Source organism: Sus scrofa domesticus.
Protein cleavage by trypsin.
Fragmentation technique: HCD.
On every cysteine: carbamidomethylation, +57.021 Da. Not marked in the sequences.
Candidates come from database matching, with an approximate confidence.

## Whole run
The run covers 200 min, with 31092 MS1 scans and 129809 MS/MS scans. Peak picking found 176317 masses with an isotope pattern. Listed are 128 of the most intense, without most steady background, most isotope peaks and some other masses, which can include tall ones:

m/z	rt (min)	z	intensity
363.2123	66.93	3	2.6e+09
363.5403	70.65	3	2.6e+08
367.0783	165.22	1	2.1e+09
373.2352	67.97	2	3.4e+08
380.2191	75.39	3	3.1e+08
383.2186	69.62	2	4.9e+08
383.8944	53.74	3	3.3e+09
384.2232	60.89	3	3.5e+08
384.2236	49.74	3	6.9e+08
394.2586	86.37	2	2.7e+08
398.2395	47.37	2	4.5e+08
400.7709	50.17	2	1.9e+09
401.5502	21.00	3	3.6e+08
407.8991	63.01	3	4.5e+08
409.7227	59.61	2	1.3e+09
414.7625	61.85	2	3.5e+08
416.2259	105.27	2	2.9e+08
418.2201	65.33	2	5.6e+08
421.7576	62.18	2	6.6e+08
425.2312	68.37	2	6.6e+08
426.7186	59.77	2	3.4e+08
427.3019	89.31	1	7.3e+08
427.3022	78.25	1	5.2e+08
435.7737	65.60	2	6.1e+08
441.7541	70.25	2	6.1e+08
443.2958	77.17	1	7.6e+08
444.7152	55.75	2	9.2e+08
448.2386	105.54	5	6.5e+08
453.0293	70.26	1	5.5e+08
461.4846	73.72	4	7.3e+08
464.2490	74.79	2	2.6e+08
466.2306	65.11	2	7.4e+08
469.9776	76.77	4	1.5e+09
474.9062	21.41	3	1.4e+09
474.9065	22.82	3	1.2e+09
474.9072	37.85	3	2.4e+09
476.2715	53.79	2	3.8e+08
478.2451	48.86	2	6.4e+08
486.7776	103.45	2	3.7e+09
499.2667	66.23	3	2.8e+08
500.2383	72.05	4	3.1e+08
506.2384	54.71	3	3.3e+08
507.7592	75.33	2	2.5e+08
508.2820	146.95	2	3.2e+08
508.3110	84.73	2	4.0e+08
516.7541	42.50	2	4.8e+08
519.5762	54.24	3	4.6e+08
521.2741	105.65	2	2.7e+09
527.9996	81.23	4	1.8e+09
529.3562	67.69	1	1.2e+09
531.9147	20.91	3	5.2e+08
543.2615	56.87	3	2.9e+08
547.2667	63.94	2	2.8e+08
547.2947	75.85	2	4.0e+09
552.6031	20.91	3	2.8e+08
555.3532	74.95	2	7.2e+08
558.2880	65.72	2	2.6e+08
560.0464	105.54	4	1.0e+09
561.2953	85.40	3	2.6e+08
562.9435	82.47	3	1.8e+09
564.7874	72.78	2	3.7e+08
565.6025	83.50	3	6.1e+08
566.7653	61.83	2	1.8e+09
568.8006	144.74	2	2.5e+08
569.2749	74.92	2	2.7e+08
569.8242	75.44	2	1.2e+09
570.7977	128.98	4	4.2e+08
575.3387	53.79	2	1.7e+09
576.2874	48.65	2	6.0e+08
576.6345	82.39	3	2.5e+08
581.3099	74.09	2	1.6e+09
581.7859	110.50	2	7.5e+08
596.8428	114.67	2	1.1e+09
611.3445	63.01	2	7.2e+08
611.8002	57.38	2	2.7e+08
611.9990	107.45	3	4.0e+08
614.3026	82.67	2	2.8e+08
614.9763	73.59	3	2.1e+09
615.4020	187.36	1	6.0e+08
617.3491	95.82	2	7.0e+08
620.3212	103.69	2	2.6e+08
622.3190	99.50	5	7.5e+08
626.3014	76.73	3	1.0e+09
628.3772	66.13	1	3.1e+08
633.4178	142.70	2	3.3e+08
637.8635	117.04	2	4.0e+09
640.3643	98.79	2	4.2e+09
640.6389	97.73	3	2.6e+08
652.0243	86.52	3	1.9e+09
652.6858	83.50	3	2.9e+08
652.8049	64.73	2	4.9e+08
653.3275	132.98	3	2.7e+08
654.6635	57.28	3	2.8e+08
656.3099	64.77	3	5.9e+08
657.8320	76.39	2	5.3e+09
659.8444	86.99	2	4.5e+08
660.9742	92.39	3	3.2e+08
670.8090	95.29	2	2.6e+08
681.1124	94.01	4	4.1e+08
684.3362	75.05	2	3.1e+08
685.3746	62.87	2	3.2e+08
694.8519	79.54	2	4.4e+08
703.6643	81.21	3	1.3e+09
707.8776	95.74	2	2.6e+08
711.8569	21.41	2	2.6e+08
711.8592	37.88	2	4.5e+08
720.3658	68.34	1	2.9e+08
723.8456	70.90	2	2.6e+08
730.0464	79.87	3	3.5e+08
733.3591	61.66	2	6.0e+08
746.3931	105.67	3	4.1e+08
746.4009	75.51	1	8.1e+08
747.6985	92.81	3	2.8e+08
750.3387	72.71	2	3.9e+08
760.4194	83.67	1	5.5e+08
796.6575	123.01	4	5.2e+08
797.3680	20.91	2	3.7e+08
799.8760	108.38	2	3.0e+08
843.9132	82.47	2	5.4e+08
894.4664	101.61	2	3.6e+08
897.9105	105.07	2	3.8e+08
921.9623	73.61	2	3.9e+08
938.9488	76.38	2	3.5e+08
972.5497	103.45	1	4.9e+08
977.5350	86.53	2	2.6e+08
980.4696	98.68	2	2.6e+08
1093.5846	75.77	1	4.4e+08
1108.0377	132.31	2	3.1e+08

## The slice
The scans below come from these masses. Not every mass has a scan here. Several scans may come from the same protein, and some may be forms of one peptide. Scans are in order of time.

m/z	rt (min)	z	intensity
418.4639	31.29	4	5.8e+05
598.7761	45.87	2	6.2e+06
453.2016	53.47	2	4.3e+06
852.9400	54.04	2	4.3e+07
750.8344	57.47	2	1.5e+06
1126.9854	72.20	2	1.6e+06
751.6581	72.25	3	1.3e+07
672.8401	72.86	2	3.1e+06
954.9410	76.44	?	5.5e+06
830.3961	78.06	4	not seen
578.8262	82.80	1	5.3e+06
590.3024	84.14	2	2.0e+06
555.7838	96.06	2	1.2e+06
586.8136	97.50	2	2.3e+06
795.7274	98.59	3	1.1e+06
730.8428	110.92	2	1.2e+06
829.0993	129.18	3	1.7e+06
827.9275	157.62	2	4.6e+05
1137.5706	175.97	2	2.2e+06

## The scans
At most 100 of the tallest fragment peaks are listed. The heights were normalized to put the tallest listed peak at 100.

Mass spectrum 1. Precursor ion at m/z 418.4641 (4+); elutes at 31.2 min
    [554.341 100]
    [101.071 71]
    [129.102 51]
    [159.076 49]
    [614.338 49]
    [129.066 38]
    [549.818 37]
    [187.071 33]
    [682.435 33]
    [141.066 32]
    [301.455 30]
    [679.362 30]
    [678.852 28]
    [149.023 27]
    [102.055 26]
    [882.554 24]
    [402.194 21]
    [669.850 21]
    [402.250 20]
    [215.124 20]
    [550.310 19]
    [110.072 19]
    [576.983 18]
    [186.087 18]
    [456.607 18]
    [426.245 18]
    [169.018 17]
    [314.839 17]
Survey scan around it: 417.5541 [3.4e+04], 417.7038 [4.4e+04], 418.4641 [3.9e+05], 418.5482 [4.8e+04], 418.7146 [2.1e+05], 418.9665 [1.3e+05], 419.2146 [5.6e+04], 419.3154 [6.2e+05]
Fragment matches: 554.341 y5, 682.435 y6, 882.554 y8, 549.818 y10++, 614.338 y11++, 678.852 y12++, 129.066 b2, 186.087 b3, 129.102 y1-H2O, 669.850 y12-H2O++, 101.071 a2, 159.076 int. GE-CO, 187.071 int. GE, 102.055 imm(E)
Candidate peptides:
1. GAGEEESESLKPRPGK, 99%
Source protein: Antileukoproteinase (LOC100512873, A0A4X1TUW7)

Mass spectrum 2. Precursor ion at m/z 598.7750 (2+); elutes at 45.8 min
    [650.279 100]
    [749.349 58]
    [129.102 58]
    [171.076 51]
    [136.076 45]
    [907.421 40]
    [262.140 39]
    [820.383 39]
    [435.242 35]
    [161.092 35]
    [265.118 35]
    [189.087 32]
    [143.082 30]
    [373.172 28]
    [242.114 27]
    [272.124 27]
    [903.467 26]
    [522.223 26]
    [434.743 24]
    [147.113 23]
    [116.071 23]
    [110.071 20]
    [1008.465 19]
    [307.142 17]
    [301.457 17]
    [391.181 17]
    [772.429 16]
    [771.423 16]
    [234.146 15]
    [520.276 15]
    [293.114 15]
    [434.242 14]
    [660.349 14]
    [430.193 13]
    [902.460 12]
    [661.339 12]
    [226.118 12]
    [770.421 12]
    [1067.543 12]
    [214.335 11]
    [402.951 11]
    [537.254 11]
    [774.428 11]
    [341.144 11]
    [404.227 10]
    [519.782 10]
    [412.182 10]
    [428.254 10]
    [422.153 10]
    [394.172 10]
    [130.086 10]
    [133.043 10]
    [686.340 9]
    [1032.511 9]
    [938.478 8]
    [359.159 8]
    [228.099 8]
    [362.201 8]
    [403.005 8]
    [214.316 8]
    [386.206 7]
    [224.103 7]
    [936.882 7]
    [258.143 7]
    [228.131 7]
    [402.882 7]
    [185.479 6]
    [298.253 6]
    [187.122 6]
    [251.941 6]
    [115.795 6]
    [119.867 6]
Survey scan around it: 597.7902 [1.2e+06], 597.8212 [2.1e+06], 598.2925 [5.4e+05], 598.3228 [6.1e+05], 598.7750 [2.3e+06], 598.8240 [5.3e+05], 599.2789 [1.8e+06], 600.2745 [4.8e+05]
Fragment matches: 147.113 y1, 262.140 y2, 391.181 y3, 522.223 y4, 650.279 y6, 749.349 y7, 820.383 y8, 907.421 y9, 1008.465 y10, 189.087 b2, 129.102 y1-H2O, 130.086 y1-NH3, 373.172 y3-H2O, 171.076 b2-H2O, 272.124 b3-H2O, 359.159 b4-H2O, 430.193 b5-H2O, 161.092 a2, 258.143 int. SAV
Candidate peptides:
1. STTSAVGAMEDK, 99%
Source protein: Testin (TES, Q2QLE3)

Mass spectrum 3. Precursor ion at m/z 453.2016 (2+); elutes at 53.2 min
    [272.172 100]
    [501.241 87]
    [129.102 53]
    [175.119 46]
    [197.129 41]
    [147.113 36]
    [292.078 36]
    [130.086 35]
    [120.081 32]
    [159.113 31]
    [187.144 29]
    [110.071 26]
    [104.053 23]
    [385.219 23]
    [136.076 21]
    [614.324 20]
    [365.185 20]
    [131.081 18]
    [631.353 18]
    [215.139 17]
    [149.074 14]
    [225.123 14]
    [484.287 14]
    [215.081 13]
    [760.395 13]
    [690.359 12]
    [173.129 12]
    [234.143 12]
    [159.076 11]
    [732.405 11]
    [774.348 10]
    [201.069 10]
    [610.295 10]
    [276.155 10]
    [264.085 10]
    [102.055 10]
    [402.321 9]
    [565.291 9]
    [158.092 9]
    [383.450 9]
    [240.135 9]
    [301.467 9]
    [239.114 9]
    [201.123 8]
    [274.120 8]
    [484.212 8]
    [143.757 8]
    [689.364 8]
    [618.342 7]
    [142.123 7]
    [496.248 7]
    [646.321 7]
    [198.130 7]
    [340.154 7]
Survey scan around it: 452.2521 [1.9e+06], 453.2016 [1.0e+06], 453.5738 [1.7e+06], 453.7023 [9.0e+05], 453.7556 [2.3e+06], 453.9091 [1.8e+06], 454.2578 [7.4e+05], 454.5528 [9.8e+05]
Fragment matches: 175.119 y1, 501.241 y5, 614.324 y6, 774.348 y7, 292.078 b2, 158.092 y1-NH3, 264.085 a2, 104.053 imm(M)
Candidate peptides:
1. MCIPGGDR, 95%
Source protein: Testin (TES, Q2QLE3)

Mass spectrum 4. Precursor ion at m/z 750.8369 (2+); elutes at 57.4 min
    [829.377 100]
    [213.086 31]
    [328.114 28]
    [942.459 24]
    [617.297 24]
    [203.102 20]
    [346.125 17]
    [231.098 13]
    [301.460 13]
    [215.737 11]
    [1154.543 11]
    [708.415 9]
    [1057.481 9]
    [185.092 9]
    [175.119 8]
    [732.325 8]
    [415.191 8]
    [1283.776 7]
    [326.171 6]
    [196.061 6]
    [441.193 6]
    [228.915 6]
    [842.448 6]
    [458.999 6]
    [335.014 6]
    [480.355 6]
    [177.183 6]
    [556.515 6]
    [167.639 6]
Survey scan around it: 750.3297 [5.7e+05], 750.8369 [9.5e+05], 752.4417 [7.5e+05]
Fragment matches: 175.119 y1, 617.297 y5, 732.325 y6, 829.377 y7, 415.191 y7++, 942.459 y8, 1057.481 y9, 1154.543 y10, 231.098 b2, 346.125 b3, 213.086 b2-H2O, 328.114 b3-H2O, 203.102 a2, 326.171 int. PDL
Candidate peptides:
1. TEDPDLPDENQAR selected as M+1, 99%
Source protein: Complement C5 (C5, A0A8D1D6W1)

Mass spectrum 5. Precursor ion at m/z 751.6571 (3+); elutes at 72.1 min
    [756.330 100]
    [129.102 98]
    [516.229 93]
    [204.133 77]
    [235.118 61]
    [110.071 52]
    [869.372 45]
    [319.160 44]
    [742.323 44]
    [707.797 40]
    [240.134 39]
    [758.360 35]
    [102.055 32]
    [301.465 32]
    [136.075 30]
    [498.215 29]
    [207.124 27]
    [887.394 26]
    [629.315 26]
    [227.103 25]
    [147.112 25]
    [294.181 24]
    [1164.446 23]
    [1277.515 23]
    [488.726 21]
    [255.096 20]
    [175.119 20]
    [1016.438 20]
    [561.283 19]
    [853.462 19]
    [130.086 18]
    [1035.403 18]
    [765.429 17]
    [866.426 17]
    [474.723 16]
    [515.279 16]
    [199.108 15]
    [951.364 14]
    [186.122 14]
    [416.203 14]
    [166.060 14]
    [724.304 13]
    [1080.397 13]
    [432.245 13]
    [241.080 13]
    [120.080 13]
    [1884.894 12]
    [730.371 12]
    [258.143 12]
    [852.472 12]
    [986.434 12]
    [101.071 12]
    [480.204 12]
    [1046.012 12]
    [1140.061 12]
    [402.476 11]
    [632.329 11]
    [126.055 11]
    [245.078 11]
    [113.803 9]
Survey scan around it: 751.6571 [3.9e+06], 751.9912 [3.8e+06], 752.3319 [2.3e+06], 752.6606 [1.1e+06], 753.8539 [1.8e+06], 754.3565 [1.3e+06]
Fragment matches: 147.112 y1, 204.133 y2, 319.160 y3, 432.245 y4, 561.283 y5, 1035.403 y9, 1164.446 y10, 1277.515 y11, 707.797 y12++, 756.330 y13++, 869.372 y15++, 516.229 b4, 742.323 b6, 488.726 b8++, 129.102 y1-H2O, 130.086 y1-NH3, 186.122 y2-H2O, 255.096 b2-H2O, 498.215 b4-H2O, 724.304 b6-H2O, 480.204 b8-NH3++, 199.108 int. PE-CO, 207.124 int. PH-CO, 227.103 int. PE, 235.118 int. PH, 240.134 int. EK-H2O, 245.078 int. ED, 258.143 int. EK, 102.055 imm(E), 110.071 imm(H)
Candidate peptides:
1. (ac)-TEKDPEPHLEEDDDELDGK, 99%
Source protein: Rho GDP-dissociation inhibitor 2 (A0A8D1SBT4)

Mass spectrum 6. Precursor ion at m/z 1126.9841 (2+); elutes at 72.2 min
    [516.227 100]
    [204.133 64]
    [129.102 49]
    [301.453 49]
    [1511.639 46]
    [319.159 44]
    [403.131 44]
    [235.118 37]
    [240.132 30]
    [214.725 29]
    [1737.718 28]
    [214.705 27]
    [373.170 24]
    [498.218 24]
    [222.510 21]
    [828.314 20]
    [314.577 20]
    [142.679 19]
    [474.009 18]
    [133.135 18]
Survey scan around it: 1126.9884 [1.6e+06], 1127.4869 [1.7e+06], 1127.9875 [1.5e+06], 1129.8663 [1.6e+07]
Same neutral mass as scan 5, in a different charge state and at about the same time. Recurring here: that scan's b4, y2 and y3.
Fragment matches: 204.133 y2, 319.159 y3, 1511.639 y13, 1737.718 y15, 516.227 b4, 129.102 y1-H2O, 498.218 b4-H2O, 235.118 int. PH, 373.170 int. EKD
Candidate peptides:
1. (ac)-TEKDPEPHLEEDDDELDGK, 60%
Source protein: Rho GDP-dissociation inhibitor 2 (A0A8D1SBT4), if the peptide is right

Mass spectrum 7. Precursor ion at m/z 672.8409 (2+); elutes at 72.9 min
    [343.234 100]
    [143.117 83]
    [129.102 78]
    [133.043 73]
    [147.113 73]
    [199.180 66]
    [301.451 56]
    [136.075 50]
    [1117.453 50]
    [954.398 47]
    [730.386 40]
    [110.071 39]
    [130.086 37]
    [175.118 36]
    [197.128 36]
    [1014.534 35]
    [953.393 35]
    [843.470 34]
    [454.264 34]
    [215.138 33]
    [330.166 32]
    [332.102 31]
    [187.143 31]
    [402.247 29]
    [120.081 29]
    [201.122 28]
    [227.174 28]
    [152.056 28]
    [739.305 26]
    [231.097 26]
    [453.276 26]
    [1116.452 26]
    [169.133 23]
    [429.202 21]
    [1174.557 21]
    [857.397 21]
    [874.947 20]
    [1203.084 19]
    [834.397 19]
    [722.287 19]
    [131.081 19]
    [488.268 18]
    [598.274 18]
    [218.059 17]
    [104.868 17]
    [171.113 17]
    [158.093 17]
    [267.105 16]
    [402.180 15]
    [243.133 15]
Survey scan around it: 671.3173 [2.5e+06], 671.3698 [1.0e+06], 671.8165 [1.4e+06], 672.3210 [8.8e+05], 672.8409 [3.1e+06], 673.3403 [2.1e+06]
Fragment matches: 147.113 y1, 343.234 y3, 730.386 y6, 843.470 y7, 1014.534 y9, 1174.557 y10, 171.113 b2, 129.102 y1-H2O, 130.086 y1-NH3, 453.276 y4-H2O, 454.264 y4-NH3, 598.274 b6-NH3, 143.117 a2, 332.102 int. CGN, 133.043 imm(C(cam))
Candidate peptides:
1. GICGNICVQPVK, 99%
Source protein: Antileukoproteinase (LOC100512873, A0A4X1TUW7)

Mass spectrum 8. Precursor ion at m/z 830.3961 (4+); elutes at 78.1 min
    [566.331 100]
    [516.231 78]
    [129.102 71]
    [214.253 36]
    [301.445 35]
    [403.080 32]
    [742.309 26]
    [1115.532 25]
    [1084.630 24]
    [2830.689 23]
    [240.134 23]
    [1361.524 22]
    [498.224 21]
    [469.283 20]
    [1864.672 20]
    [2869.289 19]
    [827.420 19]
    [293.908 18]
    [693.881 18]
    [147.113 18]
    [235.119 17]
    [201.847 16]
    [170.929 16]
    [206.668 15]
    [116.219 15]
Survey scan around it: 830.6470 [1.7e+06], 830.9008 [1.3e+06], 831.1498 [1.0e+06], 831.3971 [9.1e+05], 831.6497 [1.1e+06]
Fragment matches: 147.113 y1, 469.283 y4, 566.331 y5, 1115.532 y19++, 516.231 b4, 129.102 y1-H2O, 498.224 b4-H2O
Candidate peptides:
1. (ac)-TEKDPEPHLEEDDDELDGKLNYKPPPQK, 60%
Source protein: Rho GDP-dissociation inhibitor 2 (A0A8D1SBT4), if the peptide is right

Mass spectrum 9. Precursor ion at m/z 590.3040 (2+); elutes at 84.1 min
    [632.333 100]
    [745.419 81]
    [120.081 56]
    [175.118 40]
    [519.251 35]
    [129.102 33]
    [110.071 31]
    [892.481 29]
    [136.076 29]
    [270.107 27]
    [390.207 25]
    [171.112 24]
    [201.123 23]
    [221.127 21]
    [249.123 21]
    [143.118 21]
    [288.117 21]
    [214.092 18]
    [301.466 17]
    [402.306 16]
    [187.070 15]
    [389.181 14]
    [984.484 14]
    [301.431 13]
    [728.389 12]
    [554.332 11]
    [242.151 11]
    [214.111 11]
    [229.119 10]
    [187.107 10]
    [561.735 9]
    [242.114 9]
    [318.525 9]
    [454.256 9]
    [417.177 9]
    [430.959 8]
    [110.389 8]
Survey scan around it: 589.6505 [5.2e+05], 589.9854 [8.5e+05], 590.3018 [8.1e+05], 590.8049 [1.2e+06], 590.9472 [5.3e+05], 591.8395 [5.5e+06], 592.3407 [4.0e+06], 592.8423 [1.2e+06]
Fragment matches: 175.118 y1, 390.207 y3, 519.251 y4, 632.333 y5, 745.419 y6, 892.481 y7, 187.070 b2, 288.117 b3, 728.389 y6-NH3, 270.107 b3-H2O, 417.177 b4-H2O, 221.127 int. TF-CO, 249.123 int. TF, 120.081 imm(F)
Candidate peptides:
1. ADTFLLENTR, 99%
Source protein: Complement C5 (C5, A0A8D1D6W1)

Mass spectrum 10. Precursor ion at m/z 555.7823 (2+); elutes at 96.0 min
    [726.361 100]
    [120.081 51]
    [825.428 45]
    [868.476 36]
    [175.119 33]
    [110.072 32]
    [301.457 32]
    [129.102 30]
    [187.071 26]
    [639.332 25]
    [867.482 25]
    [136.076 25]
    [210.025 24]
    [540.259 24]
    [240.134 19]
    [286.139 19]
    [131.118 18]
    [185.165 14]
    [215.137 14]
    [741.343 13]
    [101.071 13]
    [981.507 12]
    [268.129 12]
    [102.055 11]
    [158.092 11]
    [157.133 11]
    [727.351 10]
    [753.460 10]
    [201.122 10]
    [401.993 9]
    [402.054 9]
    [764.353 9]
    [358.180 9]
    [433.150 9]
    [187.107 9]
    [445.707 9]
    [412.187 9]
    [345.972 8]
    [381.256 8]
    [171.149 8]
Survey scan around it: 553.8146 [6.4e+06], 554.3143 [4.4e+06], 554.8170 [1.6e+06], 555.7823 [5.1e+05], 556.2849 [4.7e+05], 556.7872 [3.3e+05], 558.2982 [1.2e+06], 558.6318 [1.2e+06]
Fragment matches: 175.119 y1, 540.259 y4, 639.332 y5, 726.361 y6, 825.428 y7, 187.071 b2, 286.139 b3, 158.092 y1-NH3, 268.129 b3-H2O, 102.055 a1, 187.107 int. VS, 120.081 imm(F)
Candidate peptides:
1. EGVVSVMSFR, 99%
Source protein: Complement C5 (C5, A0A8D1D6W1)

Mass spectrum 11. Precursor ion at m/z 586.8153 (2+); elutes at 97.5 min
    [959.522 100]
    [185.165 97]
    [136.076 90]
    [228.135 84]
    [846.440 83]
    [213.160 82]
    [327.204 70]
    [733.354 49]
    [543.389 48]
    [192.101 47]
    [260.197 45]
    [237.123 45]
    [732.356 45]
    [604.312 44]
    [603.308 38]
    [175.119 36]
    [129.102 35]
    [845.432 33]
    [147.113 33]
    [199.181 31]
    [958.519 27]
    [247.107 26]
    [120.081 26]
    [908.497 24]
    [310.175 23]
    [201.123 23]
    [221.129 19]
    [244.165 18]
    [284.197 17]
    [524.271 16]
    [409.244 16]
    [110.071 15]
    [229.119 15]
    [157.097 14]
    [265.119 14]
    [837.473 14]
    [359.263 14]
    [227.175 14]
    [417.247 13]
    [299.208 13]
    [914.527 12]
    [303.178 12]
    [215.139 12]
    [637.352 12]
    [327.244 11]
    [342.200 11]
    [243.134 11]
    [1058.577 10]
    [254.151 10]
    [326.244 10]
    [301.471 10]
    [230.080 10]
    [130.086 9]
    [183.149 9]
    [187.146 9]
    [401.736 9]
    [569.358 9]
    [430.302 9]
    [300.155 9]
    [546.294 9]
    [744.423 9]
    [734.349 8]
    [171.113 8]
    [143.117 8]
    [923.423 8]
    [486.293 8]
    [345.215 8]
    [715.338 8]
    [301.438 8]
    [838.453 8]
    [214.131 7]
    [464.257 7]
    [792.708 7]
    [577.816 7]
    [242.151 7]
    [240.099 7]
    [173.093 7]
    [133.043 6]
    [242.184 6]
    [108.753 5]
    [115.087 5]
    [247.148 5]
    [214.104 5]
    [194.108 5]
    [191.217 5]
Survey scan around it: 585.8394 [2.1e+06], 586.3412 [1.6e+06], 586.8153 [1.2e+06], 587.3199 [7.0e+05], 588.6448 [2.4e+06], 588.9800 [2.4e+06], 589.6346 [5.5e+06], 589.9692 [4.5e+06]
Fragment matches: 147.113 y1, 310.175 y2, 409.244 y3, 524.271 y4, 637.352 y5, 837.473 y7, 908.497 y8, 265.119 b2, 129.102 y1-H2O, 130.086 y1-NH3, 247.107 b2-H2O, 845.432 b8-H2O, 237.123 a2, 577.816 precursor-H2O++, 136.076 imm(Y)
Candidate peptides:
1. YTASLLDVYK, 99%
Source protein: Complement C5 (C5, A0A8D1D6W1)
Probable second peptide in the scan: LVILEGELER, 2+, precursor 585.84. Ions: 175.119 y1, 213.160 b2, 326.244 b3, 417.247 y3, 603.308 y5, 732.356 y6, 958.519 y8

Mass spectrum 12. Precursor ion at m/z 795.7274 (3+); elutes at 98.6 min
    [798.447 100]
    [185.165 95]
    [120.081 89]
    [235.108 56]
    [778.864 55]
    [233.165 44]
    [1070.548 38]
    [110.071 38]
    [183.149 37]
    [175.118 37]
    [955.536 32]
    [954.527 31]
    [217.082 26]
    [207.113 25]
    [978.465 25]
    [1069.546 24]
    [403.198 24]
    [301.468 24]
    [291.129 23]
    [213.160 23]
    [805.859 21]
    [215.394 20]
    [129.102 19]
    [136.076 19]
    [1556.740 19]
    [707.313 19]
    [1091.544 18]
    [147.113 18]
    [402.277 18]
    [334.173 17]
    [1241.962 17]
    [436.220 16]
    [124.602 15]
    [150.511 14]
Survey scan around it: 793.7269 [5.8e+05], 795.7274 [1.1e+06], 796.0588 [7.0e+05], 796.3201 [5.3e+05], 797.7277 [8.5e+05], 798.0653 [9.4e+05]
Fragment matches: 147.113 y1, 707.313 y6, 1070.548 y9, 1556.740 y13, 778.864 y13++, 978.465 y17++, 213.160 b2, 129.102 y1-H2O, 185.165 a2, 110.071 imm(H)
Candidate peptides:
1. LVSEGQTLPEMEIHLQTDSEK selected as M+1, 90%
Source protein: Heat shock protein 75 kDa, mitochondrial (A0A4X1VUS4)

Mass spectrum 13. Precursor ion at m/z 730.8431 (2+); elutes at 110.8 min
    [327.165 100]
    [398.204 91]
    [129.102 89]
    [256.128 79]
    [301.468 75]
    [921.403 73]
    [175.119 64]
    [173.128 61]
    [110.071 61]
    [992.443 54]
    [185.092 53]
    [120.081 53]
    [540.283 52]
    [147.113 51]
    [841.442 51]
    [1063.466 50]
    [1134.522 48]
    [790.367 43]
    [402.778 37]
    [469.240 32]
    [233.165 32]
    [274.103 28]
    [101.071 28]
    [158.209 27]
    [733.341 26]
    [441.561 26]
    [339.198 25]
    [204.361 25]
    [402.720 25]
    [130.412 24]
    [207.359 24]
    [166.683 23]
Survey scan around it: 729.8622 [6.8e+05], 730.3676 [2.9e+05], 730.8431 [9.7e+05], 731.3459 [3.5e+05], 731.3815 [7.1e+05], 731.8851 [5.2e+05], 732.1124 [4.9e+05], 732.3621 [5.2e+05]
Fragment matches: 175.119 y1, 790.367 y7, 921.403 y8, 992.443 y9, 1134.522 y11, 185.092 b2, 256.128 b3, 327.165 b4, 398.204 b5, 469.240 b6, 540.283 b7, 101.071 imm(Q)
Candidate peptides:
1. (ac)-AAAAAAAMAEQESAR, 99%
Source protein: Guided entry of tail-anchored proteins factor 4 (GET4, A0A5G2QEV8)

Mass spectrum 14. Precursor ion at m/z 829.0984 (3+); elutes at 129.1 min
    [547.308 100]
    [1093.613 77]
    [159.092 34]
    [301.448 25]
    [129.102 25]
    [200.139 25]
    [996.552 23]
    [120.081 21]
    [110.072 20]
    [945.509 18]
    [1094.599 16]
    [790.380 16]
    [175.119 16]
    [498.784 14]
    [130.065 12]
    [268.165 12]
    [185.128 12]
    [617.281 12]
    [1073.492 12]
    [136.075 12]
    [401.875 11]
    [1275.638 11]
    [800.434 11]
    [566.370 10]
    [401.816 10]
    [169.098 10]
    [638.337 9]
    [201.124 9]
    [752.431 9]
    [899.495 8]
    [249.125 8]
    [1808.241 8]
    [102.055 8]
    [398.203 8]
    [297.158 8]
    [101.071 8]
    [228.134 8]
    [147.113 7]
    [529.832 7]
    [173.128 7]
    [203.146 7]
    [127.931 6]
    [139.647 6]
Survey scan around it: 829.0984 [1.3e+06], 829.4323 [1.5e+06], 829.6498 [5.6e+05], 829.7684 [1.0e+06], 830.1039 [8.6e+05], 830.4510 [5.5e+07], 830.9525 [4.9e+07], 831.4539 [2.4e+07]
Fragment matches: 175.119 y1, 800.434 y7, 899.495 y8, 996.552 y9, 498.784 y9++, 1093.613 y10, 547.308 y10++, 228.134 b2, 297.158 b3-H2O, 200.139 a2, 169.098 int. AP, 173.128 int. IS-CO, 185.128 int. AL, 201.124 int. IS, 101.071 imm(Q), 102.055 imm(E), 136.075 imm(Y), 159.092 imm(W)
Candidate peptides:
1. NISINTVTYEWAPPVQNQALAR, 90%
Source protein: Testin (TES, Q2QLE3)

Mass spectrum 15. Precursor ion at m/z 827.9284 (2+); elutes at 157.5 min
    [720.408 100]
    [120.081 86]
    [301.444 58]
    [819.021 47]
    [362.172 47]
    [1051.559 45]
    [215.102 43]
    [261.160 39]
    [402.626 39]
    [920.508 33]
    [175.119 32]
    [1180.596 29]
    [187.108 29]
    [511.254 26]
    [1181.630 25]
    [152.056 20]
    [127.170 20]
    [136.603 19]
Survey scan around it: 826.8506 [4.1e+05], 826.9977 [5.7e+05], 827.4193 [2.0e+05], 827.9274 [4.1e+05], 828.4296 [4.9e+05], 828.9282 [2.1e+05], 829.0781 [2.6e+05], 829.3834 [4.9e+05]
Fragment matches: 175.119 y1, 720.408 y6, 920.508 y8, 1051.559 y9, 1180.596 y10, 215.102 b2, 362.172 b3, 187.108 a2, 261.160 int. FL, 120.081 imm(F)
Candidate peptides:
1. DVFLEMSIPYSVVR, 99%
Source protein: Complement C5 (C5, A0A8D1D6W1)

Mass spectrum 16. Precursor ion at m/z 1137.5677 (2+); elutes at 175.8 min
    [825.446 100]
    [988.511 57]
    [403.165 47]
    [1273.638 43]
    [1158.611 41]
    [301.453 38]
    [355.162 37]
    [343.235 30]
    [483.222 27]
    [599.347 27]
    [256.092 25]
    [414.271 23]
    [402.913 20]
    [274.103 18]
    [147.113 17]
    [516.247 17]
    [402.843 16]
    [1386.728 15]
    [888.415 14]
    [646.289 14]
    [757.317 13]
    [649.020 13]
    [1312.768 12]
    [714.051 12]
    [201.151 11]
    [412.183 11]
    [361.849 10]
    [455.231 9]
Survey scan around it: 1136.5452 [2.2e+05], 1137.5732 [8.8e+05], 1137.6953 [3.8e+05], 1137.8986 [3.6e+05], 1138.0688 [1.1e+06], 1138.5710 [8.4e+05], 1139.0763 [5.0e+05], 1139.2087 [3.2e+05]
Fragment matches: no assignments
Candidate peptides: not identified

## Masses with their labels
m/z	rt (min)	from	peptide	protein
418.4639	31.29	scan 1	GAGEEESESLKPRPGK	Antileukoproteinase (A0A4X1TUW7)
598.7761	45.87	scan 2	STTSAVGAMEDK	TES
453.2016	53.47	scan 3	MCIPGGDR	TES
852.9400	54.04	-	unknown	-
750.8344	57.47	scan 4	TEDPDLPDENQAR selected as M+1	Complement C5 (A0A8D1D6W1)
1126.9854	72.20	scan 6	(ac)-TEKDPEPHLEEDDDELDGK (uncertain)	Rho GDP-dissociation inhibitor 2 (A0A8D1SBT4), if the peptide is right
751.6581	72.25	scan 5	(ac)-TEKDPEPHLEEDDDELDGK	Rho GDP-dissociation inhibitor 2 (A0A8D1SBT4)
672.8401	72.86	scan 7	GICGNICVQPVK	Antileukoproteinase (A0A4X1TUW7)
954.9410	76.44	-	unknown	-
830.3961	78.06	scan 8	(ac)-TEKDPEPHLEEDDDELDGKLNYKPPPQK (uncertain)	Rho GDP-dissociation inhibitor 2 (A0A8D1SBT4), if the peptide is right
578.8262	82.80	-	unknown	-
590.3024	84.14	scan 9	ADTFLLENTR	Complement C5 (A0A8D1D6W1)
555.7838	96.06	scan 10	EGVVSVMSFR	Complement C5 (A0A8D1D6W1)
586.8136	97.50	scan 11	YTASLLDVYK	Complement C5 (A0A8D1D6W1)
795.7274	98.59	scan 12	LVSEGQTLPEMEIHLQTDSEK selected as M+1	Heat shock protein 75 kDa, mitochondrial (A0A4X1VUS4)
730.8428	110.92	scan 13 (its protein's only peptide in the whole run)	(ac)-AAAAAAAMAEQESAR	GET4 (rests on one peptide)
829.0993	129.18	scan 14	NISINTVTYEWAPPVQNQALAR	TES
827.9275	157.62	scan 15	DVFLEMSIPYSVVR	Complement C5 (A0A8D1D6W1)
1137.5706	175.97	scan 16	unknown	-

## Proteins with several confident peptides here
- Scans 1 and 7: 2 peptides of Antileukoproteinase (LOC100512873, A0A4X1TUW7). These scans cover residues 25-40 and 131-142 of its 157 residues.
- Scans 2, 3 and 14: 3 peptides of Testin (TES, Q2QLE3). These scans cover residues 103-124 and 206-225 of its 421 residues.
- Scans 4, 9, 10, 11 and 15: 5 peptides of Complement C5 (C5, A0A8D1D6W1). These scans cover residues 437-449, 822-835, 1051-1060, 1171-1180 and 1575-1584 of its 1677 residues.